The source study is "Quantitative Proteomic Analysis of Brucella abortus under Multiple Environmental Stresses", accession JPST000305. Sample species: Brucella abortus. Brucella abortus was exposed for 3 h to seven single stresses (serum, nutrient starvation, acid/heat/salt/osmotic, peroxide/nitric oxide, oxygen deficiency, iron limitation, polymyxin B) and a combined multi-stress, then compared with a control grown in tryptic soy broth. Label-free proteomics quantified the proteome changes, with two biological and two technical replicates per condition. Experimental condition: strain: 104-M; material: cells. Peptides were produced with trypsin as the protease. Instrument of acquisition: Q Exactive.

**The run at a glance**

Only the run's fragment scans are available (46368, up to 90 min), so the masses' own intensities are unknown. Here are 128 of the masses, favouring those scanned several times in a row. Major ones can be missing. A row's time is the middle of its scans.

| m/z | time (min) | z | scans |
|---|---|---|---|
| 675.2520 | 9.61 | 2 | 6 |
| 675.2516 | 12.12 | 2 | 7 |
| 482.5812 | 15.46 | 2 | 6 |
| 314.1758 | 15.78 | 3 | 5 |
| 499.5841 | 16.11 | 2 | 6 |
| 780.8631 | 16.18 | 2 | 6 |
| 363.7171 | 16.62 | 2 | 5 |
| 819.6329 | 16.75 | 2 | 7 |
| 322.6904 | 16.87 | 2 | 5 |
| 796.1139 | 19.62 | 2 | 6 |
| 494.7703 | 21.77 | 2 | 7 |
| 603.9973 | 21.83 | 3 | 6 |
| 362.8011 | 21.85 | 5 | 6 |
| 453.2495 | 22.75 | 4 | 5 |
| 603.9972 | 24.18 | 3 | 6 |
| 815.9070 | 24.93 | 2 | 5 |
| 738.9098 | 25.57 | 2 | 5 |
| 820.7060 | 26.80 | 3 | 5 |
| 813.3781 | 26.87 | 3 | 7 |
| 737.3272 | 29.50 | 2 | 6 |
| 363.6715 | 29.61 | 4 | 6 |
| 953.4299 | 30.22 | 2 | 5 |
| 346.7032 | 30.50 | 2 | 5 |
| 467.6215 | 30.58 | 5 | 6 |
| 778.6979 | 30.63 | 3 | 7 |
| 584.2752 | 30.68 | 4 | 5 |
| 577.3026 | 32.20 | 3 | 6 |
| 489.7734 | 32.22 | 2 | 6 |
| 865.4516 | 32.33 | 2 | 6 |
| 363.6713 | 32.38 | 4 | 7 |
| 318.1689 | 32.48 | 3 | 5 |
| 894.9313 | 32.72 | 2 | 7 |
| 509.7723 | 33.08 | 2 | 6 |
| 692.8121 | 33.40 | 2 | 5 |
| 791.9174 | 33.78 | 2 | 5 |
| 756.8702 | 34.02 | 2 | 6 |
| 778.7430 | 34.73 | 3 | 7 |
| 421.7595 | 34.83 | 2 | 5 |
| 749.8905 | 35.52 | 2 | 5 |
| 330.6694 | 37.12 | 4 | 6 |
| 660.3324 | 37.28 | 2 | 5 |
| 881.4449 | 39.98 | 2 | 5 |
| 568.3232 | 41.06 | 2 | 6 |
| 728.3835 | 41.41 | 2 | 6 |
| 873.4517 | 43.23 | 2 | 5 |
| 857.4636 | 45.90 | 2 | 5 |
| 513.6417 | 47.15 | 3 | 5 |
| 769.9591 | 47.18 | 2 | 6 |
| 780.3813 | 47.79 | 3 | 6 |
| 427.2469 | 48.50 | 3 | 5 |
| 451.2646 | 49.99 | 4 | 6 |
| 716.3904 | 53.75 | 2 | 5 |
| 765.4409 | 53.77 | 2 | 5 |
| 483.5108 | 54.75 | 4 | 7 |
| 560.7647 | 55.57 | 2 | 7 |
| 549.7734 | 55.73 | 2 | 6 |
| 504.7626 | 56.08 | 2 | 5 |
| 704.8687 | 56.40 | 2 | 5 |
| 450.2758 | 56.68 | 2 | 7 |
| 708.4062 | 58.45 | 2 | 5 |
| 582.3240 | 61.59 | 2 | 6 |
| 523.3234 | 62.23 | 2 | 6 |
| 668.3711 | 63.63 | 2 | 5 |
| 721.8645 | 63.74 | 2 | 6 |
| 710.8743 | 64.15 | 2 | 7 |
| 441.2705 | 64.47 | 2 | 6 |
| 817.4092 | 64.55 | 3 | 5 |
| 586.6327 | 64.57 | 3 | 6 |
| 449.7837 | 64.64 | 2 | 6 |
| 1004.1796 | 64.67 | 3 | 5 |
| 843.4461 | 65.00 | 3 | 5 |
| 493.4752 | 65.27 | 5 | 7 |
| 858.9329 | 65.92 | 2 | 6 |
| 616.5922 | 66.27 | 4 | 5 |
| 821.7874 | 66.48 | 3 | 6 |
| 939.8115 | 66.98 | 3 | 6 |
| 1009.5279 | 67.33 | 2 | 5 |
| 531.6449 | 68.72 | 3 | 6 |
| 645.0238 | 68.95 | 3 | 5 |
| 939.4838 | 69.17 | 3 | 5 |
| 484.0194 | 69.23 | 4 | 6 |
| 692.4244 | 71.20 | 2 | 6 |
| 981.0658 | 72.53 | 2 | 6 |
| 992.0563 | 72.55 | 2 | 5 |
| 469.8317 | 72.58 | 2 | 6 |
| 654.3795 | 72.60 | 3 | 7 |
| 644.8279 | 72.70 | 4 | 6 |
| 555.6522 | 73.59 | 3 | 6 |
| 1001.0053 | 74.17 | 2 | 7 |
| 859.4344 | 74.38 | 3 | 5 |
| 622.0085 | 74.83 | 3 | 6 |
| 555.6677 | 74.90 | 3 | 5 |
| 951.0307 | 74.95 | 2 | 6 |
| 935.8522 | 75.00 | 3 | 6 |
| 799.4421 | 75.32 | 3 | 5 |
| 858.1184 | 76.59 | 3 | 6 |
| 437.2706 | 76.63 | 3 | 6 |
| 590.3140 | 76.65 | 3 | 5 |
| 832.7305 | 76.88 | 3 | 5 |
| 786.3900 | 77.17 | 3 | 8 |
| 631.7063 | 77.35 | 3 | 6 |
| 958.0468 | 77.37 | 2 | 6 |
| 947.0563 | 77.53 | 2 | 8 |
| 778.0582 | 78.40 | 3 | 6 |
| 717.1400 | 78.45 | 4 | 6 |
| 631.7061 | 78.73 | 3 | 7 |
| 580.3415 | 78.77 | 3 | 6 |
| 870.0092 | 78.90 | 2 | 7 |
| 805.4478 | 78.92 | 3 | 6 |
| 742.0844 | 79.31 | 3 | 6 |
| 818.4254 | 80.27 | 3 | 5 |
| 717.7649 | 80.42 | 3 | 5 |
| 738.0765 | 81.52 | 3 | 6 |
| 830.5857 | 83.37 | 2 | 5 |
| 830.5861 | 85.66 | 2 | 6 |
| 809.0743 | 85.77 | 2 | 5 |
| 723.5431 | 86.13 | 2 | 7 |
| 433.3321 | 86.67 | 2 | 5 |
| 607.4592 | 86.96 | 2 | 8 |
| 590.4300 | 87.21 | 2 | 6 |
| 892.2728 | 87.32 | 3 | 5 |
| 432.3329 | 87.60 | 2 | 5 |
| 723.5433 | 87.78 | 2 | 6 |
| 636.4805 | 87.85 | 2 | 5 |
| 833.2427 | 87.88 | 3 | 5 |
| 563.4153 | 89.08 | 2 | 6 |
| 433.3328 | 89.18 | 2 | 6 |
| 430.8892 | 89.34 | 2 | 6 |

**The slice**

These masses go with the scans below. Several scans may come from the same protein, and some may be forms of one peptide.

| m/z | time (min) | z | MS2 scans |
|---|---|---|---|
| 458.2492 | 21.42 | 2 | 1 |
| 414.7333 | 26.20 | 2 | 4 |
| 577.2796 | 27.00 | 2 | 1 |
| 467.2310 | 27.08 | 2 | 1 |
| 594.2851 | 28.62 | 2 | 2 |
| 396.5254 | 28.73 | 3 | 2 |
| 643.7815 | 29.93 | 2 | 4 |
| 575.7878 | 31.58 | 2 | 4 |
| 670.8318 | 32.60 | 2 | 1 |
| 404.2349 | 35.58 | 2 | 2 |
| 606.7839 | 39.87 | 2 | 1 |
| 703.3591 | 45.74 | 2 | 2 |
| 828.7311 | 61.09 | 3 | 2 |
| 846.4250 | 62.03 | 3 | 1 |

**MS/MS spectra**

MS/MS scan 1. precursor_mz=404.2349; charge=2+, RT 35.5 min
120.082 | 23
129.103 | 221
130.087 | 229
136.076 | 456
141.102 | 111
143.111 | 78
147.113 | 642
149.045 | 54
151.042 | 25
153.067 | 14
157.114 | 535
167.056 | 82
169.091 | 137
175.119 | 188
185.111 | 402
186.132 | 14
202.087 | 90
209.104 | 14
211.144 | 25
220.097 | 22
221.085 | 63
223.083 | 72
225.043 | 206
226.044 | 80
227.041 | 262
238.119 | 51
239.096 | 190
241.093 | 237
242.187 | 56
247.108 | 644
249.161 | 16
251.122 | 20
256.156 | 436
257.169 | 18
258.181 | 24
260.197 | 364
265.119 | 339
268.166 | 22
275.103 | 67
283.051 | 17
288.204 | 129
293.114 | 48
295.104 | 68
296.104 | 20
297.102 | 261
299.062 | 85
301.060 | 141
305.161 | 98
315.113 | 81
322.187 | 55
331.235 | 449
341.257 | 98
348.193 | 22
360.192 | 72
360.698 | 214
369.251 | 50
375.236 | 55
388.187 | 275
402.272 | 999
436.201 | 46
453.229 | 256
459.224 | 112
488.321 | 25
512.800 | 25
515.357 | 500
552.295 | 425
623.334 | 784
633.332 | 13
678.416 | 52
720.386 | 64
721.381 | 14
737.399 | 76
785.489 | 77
Ion assignments: 147.113 (y1), 260.197 (y2), 331.235 (y3), 402.272 (y4), 515.357 (y5), 258.181 (y5++), 678.416 (y6), 293.114 (b2), 129.103 (y1-H2O), 130.087 (y1-NH3), 242.187 (y2-H2O), 275.103 (b2-H2O), 388.187 (b3-H2O), 459.224 (b4-H2O), 265.119 (a2), 348.193 (YLA internal), 369.251 (LAAI internal), 136.076 (imm(Y))
Candidate: EYLAAIK [confident, 99%]
From: Outer membrane protein assembly factor BamD (comL, Q57C87)
Further peaks fit a co-eluting peptide: SPAVMFR (2+), giving 175.119 (y1), 322.187 (y2), 453.229 (y3), 552.295 (y4), 623.334 (y5), 720.386 (y6)

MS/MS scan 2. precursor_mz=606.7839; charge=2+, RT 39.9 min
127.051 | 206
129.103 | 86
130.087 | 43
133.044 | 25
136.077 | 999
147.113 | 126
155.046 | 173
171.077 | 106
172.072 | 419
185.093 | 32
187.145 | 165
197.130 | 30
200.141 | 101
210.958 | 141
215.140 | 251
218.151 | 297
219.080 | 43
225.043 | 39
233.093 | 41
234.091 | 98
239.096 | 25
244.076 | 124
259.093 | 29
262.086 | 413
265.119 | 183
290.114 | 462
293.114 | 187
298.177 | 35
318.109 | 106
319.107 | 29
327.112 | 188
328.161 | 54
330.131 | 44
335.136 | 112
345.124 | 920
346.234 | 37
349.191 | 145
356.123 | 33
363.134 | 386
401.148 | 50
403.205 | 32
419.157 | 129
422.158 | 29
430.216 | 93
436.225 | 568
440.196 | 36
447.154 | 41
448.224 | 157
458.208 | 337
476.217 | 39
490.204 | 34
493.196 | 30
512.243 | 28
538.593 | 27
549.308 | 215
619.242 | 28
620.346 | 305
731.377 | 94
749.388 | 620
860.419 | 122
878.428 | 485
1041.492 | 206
Ion assignments: 147.113 (y1), 218.151 (y2), 349.191 (y3), 436.225 (y4), 549.308 (y5), 620.346 (y6), 749.388 (y7), 878.428 (y8), 1041.492 (y9), 172.072 (b2), 335.136 (b3), 129.103 (y1-H2O), 130.087 (y1-NH3), 200.141 (y2-H2O), 731.377 (y7-H2O), 860.419 (y8-H2O), 512.243 (y9-H2O++), 155.046 (b2-NH3), 318.109 (b3-NH3), 447.154 (b4-NH3), 219.080 (SM internal), 259.093 (EE internal), 265.119 (YE-CO internal), 293.114 (YE internal), 330.131 (EEA internal), 403.205 (AISM internal), 422.158 (YEE internal), 493.196 (YEEA internal), 136.077 (imm(Y))
Candidate: GNYEEAISMAK [confident, 99%]
From: Outer membrane protein assembly factor BamD (comL, Q57C87)

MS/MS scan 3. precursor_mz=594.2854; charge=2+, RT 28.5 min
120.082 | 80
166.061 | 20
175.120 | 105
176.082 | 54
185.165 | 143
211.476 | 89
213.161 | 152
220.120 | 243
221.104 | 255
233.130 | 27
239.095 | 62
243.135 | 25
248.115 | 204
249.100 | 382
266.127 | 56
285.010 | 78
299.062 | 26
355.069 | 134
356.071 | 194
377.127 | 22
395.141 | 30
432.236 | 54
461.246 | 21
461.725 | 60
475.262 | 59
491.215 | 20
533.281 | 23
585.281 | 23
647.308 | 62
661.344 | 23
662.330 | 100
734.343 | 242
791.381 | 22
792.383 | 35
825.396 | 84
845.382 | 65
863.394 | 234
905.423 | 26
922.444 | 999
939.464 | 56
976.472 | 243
Ion assignments: 175.120 (y1), 432.236 (y3), 662.330 (y5), 825.396 (y6), 922.444 (y7), 461.725 (y7++), 266.127 (b2), 905.423 (y7-NH3), 248.115 (b2-H2O), 249.100 (b2-NH3), 585.281 (precursor-H2O++), 491.215 (PYTE internal)
Candidate: QHPYTEWAR [confident, 99%]
From: Outer membrane protein assembly factor BamD (comL, Q57C87)
Further peaks fit a co-eluting peptide: VLIESGDATGAR (2+), giving 213.161 (b2), 475.262 (y5), 647.308 (y7), 734.343 (y8), 863.394 (y9), 976.472 (y10)

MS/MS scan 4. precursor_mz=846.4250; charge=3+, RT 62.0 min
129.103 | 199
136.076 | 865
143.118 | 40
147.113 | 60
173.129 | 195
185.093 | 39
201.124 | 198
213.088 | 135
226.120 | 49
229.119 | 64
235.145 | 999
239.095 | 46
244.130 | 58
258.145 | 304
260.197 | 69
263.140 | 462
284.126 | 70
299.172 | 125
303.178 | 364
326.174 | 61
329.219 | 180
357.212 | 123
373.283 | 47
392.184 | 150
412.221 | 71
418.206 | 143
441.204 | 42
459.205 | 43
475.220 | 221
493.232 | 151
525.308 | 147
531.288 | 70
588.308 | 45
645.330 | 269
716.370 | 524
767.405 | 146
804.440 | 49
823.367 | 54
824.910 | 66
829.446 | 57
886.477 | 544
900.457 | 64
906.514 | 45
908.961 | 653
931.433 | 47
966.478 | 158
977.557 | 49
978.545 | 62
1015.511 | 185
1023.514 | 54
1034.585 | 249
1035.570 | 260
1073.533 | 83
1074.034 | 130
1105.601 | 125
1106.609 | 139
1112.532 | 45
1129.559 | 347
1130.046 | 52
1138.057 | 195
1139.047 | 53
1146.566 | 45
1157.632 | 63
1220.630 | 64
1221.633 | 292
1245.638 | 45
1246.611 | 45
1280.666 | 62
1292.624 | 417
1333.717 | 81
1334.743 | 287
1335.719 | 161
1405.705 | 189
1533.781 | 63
Ion assignments: 303.178 (y3), 418.206 (y4), 531.288 (y5), 645.330 (y6), 716.370 (y7), 829.446 (y8), 886.477 (y9), 1015.511 (y10), 1129.559 (y11), 1292.624 (y12), 1405.705 (y13), 1533.781 (y14), 767.405 (y14++), 824.910 (y15++), 908.961 (y17++), 966.478 (y18++), 1073.533 (y20++), 1138.057 (y21++), 263.140 (b2), 392.184 (b3), 493.232 (b4), 1245.638 (b11), 1112.532 (y11-NH3), 900.457 (y17-NH3++), 475.220 (b4-H2O), 588.308 (b5-H2O), 235.145 (a2), 185.093 (DP-CO internal), 201.124 (VE-CO internal), 213.088 (DP internal), 229.119 (VE internal), 244.130 (DK internal), 284.126 (DPA internal), 299.172 (LAN internal), 326.174 (IDP internal), 357.212 (DKL internal), 412.221 (PADK internal), 459.205 (ETID internal), 136.076 (imm(Y)), 1074.034 (y20++ isotope)
Candidate: YVETIDPADKLYNEGLANLDAGR [confident, 99%]
From: Outer membrane protein assembly factor BamD (comL, Q57C87)

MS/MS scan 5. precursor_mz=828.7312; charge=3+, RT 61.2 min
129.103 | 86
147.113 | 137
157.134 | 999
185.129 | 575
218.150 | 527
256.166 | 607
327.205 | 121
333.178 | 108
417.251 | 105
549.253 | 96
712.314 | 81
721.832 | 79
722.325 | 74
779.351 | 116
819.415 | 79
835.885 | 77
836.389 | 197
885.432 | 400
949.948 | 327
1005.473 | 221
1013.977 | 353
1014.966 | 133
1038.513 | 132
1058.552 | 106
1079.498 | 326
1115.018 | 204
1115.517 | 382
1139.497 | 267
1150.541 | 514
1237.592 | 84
Ion assignments: 147.113 (y1), 218.150 (y2), 333.178 (y3), 549.253 (y5), 712.314 (y6), 1139.497 (y10), 721.832 (y12++), 779.351 (y13++), 835.885 (y14++), 885.432 (y15++), 949.948 (y16++), 1013.977 (y17++), 1079.498 (y18++), 1115.018 (y19++), 1150.541 (y20++), 185.129 (b2), 256.166 (b3), 327.205 (b4), 129.103 (y1-H2O), 1005.473 (y17-NH3++), 157.134 (a2), 1115.517 (y19++ isotope)
Candidate: AIAAMQEVIDRFPNSEYTDDAK [confident, 99%]
From: Outer membrane protein assembly factor BamD (comL, Q57C87)

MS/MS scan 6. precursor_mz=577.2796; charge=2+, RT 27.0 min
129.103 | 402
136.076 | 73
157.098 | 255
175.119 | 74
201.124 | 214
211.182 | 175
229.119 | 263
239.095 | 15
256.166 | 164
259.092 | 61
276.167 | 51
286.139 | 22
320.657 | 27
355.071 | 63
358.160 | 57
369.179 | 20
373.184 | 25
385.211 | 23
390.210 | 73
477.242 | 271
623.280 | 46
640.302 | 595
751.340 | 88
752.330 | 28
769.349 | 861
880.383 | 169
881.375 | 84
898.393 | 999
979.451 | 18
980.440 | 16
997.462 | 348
Ion assignments: 175.119 (y1), 276.167 (y2), 390.210 (y3), 477.242 (y4), 640.302 (y5), 320.657 (y5++), 769.349 (y6), 898.393 (y7), 997.462 (y8), 157.098 (b2), 256.166 (b3), 385.211 (b4), 373.184 (y3-NH3), 623.280 (y5-NH3), 751.340 (y6-H2O), 752.330 (y6-NH3), 880.383 (y7-H2O), 980.440 (y8-NH3), 129.103 (a2), 201.124 (VE-CO internal), 229.119 (VE internal), 259.092 (EE internal), 358.160 (VEE internal), 136.076 (imm(Y))
Candidate: GVVEEYSNTR [confident, 99%]
From: Outer membrane protein assembly factor BamD (comL, Q57C87)

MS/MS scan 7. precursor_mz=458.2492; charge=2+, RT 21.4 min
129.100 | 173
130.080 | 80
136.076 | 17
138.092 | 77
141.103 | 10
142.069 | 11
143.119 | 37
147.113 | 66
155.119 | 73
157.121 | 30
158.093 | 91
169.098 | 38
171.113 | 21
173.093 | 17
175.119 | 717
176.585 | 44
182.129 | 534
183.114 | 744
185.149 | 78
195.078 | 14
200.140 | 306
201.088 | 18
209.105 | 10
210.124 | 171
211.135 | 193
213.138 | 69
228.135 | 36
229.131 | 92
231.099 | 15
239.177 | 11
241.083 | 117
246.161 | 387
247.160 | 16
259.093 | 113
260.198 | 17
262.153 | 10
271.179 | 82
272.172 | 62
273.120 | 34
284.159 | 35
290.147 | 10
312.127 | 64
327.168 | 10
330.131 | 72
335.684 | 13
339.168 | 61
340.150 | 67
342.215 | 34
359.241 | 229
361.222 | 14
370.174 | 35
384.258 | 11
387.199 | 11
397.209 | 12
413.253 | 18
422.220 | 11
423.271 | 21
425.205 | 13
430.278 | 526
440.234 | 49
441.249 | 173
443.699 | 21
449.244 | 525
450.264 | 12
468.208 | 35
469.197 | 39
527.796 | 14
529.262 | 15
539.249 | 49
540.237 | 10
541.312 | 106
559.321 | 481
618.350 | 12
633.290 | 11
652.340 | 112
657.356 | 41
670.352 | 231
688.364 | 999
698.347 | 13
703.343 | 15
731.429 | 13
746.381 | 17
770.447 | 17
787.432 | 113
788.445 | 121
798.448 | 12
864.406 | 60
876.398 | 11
Ion assignments: 175.119 (y1), 359.241 (y3), 430.278 (y4), 559.321 (y5), 688.364 (y6), 787.432 (y7), 228.135 (b2), 158.093 (y1-NH3), 229.131 (y2-NH3), 342.215 (y3-NH3), 413.253 (y4-NH3), 541.312 (y5-H2O), 335.684 (y6-H2O++), 210.124 (b2-H2O), 339.168 (b3-H2O), 340.150 (b3-NH3), 468.208 (b4-H2O), 469.197 (b4-NH3), 539.249 (b5-H2O), 200.140 (a2), 449.244 (precursor-H2O++), 173.093 (EA-CO internal), 201.088 (EA internal), 231.099 (EE-CO internal), 241.083 (EE-H2O internal), 259.093 (EE internal), 330.131 (EEA internal)
Candidate: QVEEALAR [confident, 99%]
From: Outer membrane protein assembly factor BamD (comL, Q57C87)
Further peaks fit a co-eluting peptide: KGLADTALK (2+), giving 147.113 (y1), 260.198 (y2), 618.350 (y6), 657.356 (b7), 731.429 (y7), 770.447 (b8)

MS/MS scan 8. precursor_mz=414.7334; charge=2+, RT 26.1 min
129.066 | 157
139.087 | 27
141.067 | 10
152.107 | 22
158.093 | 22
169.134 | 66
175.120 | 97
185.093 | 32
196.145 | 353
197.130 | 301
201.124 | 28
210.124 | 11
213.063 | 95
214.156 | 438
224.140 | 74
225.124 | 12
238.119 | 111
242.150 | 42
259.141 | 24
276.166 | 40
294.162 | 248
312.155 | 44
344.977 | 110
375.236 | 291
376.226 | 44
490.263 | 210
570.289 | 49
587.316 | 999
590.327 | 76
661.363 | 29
Ion assignments: 175.120 (y1), 276.166 (y2), 375.236 (y3), 490.263 (y4), 587.316 (y5), 294.162 (y5++), 242.150 (b2), 158.093 (y1-NH3), 259.141 (y2-NH3), 570.289 (y5-NH3), 224.140 (b2-H2O), 225.124 (b2-NH3), 214.156 (a2), 201.124 (VT internal), 312.155 (PDV internal)
Candidate: QIPDVTR [confident, 99%]
From: Outer membrane protein assembly factor BamD (comL, Q57C87)

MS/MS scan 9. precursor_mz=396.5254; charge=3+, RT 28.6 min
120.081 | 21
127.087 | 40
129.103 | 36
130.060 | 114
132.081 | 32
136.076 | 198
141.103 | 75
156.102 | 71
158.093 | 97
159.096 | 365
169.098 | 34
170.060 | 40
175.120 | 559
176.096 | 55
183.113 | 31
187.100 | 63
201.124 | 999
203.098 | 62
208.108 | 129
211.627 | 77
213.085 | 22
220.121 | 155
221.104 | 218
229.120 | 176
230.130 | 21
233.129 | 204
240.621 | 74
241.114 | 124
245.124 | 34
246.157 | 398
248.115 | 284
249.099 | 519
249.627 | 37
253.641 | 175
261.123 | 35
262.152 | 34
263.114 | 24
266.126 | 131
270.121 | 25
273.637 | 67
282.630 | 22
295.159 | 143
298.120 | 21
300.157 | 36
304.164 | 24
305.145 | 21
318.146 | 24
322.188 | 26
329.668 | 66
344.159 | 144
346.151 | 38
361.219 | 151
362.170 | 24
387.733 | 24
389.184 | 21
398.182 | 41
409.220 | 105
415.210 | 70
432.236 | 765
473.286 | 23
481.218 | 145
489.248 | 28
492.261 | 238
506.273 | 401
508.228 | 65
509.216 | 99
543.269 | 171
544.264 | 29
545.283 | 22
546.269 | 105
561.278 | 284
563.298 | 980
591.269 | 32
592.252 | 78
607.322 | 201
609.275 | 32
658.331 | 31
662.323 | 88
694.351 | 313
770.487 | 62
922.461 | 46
Same neutral mass as scan 3, in a different charge state and at about the same time. Recurring here: that scan's b2, y1, y3 and y5.
Ion assignments: 175.120 (y1), 246.157 (y2), 432.236 (y3), 561.278 (y4), 662.323 (y5), 266.126 (b2), 158.093 (y1-NH3), 415.210 (y3-NH3), 208.108 (y3-NH3++), 543.269 (y4-H2O), 248.115 (b2-H2O), 249.099 (b2-NH3), 346.151 (b3-NH3), 508.228 (b4-H2O), 509.216 (b4-NH3), 609.275 (b5-H2O), 305.145 (b5-H2O++), 344.159 (PYT-H2O internal), 362.170 (PYT internal), 398.182 (HPY internal), 136.076 (imm(Y))
Candidate: QHPYTEWAR [confident, 99%]
From: Outer membrane protein assembly factor BamD (comL, Q57C87)
Further peaks fit a co-eluting peptide: VSTPSFR (2+), giving 322.188 (y2), 409.220 (y3), 506.273 (y4), 607.322 (y5), 694.351 (y6)

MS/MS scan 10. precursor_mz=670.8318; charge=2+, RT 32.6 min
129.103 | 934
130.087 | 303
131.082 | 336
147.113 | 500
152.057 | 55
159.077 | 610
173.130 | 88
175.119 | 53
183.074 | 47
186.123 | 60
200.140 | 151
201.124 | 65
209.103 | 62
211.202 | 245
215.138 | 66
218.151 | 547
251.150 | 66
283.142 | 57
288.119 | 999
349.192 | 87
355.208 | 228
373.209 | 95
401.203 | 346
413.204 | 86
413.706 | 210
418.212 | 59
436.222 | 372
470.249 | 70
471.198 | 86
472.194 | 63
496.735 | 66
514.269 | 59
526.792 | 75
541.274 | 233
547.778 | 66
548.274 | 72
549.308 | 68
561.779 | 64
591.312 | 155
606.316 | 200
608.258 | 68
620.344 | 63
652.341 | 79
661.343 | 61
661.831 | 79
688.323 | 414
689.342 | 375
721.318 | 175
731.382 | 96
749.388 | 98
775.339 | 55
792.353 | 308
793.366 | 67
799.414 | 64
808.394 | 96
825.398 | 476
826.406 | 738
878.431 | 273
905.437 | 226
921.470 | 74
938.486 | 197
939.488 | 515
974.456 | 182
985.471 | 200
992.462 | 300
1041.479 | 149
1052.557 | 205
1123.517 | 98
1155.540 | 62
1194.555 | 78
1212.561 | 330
Against scan 2, the neutral mass is about 128.10 Da heavier. Recurring here: that scan's y1, y2, y3, y4, y5, y6, y7 and y8.
Ion assignments: 147.113 (y1), 218.151 (y2), 349.192 (y3), 436.222 (y4), 549.308 (y5), 620.344 (y6), 749.388 (y7), 878.431 (y8), 1155.540 (y10), 1212.561 (y11), 186.123 (b2), 721.318 (b6), 792.353 (b7), 905.437 (b8), 992.462 (b9), 496.735 (b9++), 1123.517 (b10), 1194.555 (b11), 129.103 (y1-H2O), 130.087 (y1-NH3), 200.140 (y2-H2O), 201.124 (y2-NH3), 418.212 (y4-H2O), 731.382 (y7-H2O), 283.142 (b3-NH3), 974.456 (b9-H2O), 661.831 (precursor-H2O++)
Candidate: KGNYEEAISMAK [confident, 99%]
From: Outer membrane protein assembly factor BamD (comL, Q57C87)
Further peaks fit a co-eluting peptide: SAEILHFGEHAK (2+), giving 159.077 (b2), 288.119 (b3), 355.208 (y3), 401.203 (b4), 541.274 (y5), 825.398 (y7), 938.486 (y8)

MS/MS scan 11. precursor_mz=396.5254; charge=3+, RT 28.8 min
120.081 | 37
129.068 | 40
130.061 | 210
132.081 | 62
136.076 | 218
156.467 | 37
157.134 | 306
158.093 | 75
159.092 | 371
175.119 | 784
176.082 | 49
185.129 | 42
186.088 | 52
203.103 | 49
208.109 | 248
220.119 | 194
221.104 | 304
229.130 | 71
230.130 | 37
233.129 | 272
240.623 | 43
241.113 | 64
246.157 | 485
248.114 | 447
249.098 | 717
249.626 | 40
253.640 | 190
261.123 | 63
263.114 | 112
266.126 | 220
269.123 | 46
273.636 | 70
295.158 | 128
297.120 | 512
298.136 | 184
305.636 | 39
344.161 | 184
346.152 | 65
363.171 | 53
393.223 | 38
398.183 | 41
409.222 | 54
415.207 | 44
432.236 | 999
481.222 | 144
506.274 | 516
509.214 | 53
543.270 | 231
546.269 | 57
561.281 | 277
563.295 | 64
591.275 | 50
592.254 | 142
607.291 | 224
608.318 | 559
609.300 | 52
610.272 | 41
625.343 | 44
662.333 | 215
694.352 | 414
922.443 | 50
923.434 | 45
Same precursor as scan 9 and at about the same time. Shared peaks include that scan's b2, y1, y2, y3, y4 and y5.
Ion assignments: 175.119 (y1), 246.157 (y2), 432.236 (y3), 561.281 (y4), 662.333 (y5), 922.443 (y7), 266.126 (b2), 158.093 (y1-NH3), 229.130 (y2-NH3), 415.207 (y3-NH3), 208.109 (y3-NH3++), 543.270 (y4-H2O), 248.114 (b2-H2O), 249.098 (b2-NH3), 346.152 (b3-NH3), 509.214 (b4-NH3), 305.636 (b5-NH3++), 233.129 (PY-CO internal), 261.123 (PY internal), 398.183 (HPY internal), 136.076 (imm(Y)), 159.092 (imm(W))
Candidate: QHPYTEWAR [confident, 99%]
From: Outer membrane protein assembly factor BamD (comL, Q57C87)

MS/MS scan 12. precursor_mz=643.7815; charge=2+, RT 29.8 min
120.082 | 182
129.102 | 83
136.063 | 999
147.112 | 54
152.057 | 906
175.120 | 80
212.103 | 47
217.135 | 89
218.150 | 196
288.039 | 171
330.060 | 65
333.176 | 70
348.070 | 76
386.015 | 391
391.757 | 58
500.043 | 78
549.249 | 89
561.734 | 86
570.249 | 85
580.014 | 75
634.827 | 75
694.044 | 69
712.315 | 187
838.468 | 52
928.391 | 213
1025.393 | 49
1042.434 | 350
Against scan 5, the neutral mass is about 1197.62 Da lighter. The peaks in common include that scan's y1, y2, y3, y5 and y6.
Ion assignments: 147.112 (y1), 218.150 (y2), 333.176 (y3), 549.249 (y5), 712.315 (y6), 928.391 (y8), 1042.434 (y9), 570.249 (y10++), 129.102 (y1-H2O), 561.734 (y10-NH3++), 217.135 (a2), 120.082 (imm(F))
Candidate: FPNSEYTDDAK [confident, 99%]
From: Outer membrane protein assembly factor BamD (comL, Q57C87)

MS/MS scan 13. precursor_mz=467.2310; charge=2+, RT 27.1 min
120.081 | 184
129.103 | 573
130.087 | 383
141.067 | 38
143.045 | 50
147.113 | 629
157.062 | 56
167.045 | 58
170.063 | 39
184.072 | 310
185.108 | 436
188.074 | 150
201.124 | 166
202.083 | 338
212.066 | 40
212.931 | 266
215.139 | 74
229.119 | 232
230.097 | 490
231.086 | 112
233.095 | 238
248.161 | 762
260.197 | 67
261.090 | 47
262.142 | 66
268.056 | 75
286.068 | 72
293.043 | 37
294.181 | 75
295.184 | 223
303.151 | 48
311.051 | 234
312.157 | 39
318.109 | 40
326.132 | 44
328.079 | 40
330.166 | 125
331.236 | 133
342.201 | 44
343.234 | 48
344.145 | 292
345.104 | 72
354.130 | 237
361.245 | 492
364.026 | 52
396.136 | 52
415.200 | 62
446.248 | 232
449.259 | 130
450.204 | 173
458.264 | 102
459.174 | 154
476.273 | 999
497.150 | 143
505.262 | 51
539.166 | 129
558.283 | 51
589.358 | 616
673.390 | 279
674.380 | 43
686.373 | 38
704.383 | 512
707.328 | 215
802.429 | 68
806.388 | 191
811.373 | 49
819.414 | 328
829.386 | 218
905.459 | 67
Ion assignments: 147.113 (y1), 248.161 (y2), 361.245 (y3), 476.273 (y4), 589.358 (y5), 295.184 (y5++), 704.383 (y6), 819.414 (y7), 345.104 (b3), 129.103 (y1-H2O), 130.087 (y1-NH3), 343.234 (y3-H2O), 458.264 (y4-H2O), 686.373 (y6-H2O), 212.066 (b2-H2O), 328.079 (b3-NH3), 202.083 (a2), 201.124 (DI-CO internal), 215.139 (LT internal), 229.119 (DI internal), 312.157 (DLT-H2O internal), 330.166 (DLT internal), 342.201 (IDL internal), 344.145 (DDI internal), 459.174 (DDID internal)
Candidate: NDDIDLTK [confident, 99%]
From: Outer membrane protein assembly factor BamD (comL, Q57C87)

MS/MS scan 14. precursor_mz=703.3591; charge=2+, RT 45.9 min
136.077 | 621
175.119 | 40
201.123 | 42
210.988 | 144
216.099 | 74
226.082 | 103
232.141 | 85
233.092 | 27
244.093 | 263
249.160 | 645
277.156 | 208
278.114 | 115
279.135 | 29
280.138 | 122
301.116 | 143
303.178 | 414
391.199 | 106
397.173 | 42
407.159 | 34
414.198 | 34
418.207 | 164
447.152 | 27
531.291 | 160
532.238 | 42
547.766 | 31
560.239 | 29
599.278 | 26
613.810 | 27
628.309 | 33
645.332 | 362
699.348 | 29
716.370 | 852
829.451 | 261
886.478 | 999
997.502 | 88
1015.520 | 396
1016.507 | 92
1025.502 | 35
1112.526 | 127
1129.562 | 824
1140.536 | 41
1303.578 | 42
Relative to scan 4, this peptide measures about 1131.55 Da lighter. Shared peaks include scan 4's y4, y5, y6, y7, y8, y9, y10 and y11.
Ion assignments: 175.119 (y1), 232.141 (y2), 303.178 (y3), 418.207 (y4), 531.291 (y5), 645.332 (y6), 716.370 (y7), 829.451 (y8), 886.478 (y9), 1015.520 (y10), 1129.562 (y11), 277.156 (b2), 391.199 (b3), 628.309 (y6-NH3), 699.348 (y7-NH3), 997.502 (y10-H2O), 1112.526 (y11-NH3), 560.239 (b5-NH3), 249.160 (a2), 216.099 (NE-CO internal), 226.082 (NE-H2O internal), 244.093 (NE internal), 278.114 (YN internal), 301.116 (NEG internal), 407.159 (YNE internal), 414.198 (NEGL internal), 136.077 (imm(Y))
Candidate: LYNEGLANLDAGR [confident, 99%]
From: Outer membrane protein assembly factor BamD (comL, Q57C87)

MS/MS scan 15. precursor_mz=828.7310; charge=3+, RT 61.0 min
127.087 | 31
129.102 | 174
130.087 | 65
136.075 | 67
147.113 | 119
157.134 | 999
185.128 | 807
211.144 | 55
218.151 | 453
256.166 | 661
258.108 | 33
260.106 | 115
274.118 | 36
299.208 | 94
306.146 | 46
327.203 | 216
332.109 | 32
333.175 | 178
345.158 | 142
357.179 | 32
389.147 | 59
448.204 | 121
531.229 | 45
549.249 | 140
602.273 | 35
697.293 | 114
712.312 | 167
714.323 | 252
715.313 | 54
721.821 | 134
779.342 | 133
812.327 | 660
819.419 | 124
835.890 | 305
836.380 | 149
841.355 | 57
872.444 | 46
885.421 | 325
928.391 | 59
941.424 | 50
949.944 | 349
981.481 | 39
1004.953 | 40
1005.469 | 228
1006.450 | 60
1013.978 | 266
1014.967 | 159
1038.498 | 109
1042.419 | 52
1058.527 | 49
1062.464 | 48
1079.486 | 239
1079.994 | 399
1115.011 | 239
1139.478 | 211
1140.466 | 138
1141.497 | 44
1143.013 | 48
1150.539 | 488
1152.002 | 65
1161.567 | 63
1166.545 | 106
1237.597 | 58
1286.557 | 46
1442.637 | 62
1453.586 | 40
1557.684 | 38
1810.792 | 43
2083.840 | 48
The same precursor as scan 5 and at about the same time. The peaks in common include scan 5's y13++, y14++, y15++, y16++, y17++, y18++, y19++ and y20++.
Ion assignments: 147.113 (y1), 218.151 (y2), 333.175 (y3), 448.204 (y4), 549.249 (y5), 712.312 (y6), 841.355 (y7), 928.391 (y8), 1042.419 (y9), 1139.478 (y10), 1286.557 (y11), 1442.637 (y12), 721.821 (y12++), 1557.684 (y13), 779.342 (y13++), 835.890 (y14++), 885.421 (y15++), 949.944 (y16++), 1013.978 (y17++), 1079.486 (y18++), 1115.011 (y19++), 1150.539 (y20++), 185.128 (b2), 256.166 (b3), 327.203 (b4), 129.102 (y1-H2O), 130.087 (y1-NH3), 941.424 (y16-NH3++), 1004.953 (y17-H2O++), 1005.469 (y17-NH3++), 157.134 (a2), 299.208 (a4), 258.108 (QE internal), 260.106 (MQ internal), 332.109 (TDD internal), 357.179 (QEV internal), 389.147 (MQE internal), 136.075 (imm(Y)), 1079.994 (y18++ isotope)
Candidate: AIAAMQEVIDRFPNSEYTDDAK [confident, 99%]
From: Outer membrane protein assembly factor BamD (comL, Q57C87)

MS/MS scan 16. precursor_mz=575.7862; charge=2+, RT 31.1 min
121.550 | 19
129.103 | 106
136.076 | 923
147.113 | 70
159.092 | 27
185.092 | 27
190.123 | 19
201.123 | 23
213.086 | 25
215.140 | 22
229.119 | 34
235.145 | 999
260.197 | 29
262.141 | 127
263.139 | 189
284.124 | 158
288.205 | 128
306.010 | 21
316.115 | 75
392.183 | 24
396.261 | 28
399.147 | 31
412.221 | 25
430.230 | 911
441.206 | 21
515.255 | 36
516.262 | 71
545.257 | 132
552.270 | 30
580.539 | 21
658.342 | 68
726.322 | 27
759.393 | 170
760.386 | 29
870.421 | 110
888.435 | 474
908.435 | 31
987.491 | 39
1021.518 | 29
Ion assignments: 147.113 (y1), 262.141 (y2), 430.230 (y4), 545.257 (y5), 658.342 (y6), 759.393 (y7), 888.435 (y8), 263.139 (b2), 392.183 (b3), 129.103 (y1-H2O), 412.221 (y4-H2O), 870.421 (y8-H2O), 235.145 (a2), 185.092 (DP-CO internal), 201.123 (VE-CO internal), 213.086 (DP internal), 215.140 (TI internal), 229.119 (VE internal), 284.124 (DPA internal), 136.076 (imm(Y))
Candidate: YVETIDPADK [confident, 99%]
From: Outer membrane protein assembly factor BamD (comL, Q57C87)

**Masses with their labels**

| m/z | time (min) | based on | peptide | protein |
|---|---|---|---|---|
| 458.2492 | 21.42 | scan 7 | QVEEALAR | comL |
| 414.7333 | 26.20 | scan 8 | QIPDVTR | comL |
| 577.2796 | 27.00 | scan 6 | GVVEEYSNTR | comL |
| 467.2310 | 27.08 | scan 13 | NDDIDLTK | comL |
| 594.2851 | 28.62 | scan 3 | QHPYTEWAR | comL |
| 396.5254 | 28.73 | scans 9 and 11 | QHPYTEWAR | comL |
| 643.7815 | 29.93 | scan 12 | FPNSEYTDDAK | comL |
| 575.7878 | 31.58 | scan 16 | YVETIDPADK | comL |
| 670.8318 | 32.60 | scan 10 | KGNYEEAISMAK | comL |
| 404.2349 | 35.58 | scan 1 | EYLAAIK | comL |
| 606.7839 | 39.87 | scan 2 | GNYEEAISMAK | comL |
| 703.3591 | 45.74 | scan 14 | LYNEGLANLDAGR | comL |
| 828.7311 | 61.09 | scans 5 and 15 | AIAAMQEVIDRFPNSEYTDDAK | comL |
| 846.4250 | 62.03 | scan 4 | YVETIDPADKLYNEGLANLDAGR | comL |

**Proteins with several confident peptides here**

- Scans 1, 2, 3, 4, 5, 6, 7, 8, 9, 10, 11, 12, 13, 14, 15 and 16: 13 peptides of Outer membrane protein assembly factor BamD (comL, Q57C87). These scans cover residues 32-62, 76-84, 97-108, 134-140, 148-169, 195-201 and 205-222 of its 287 residues.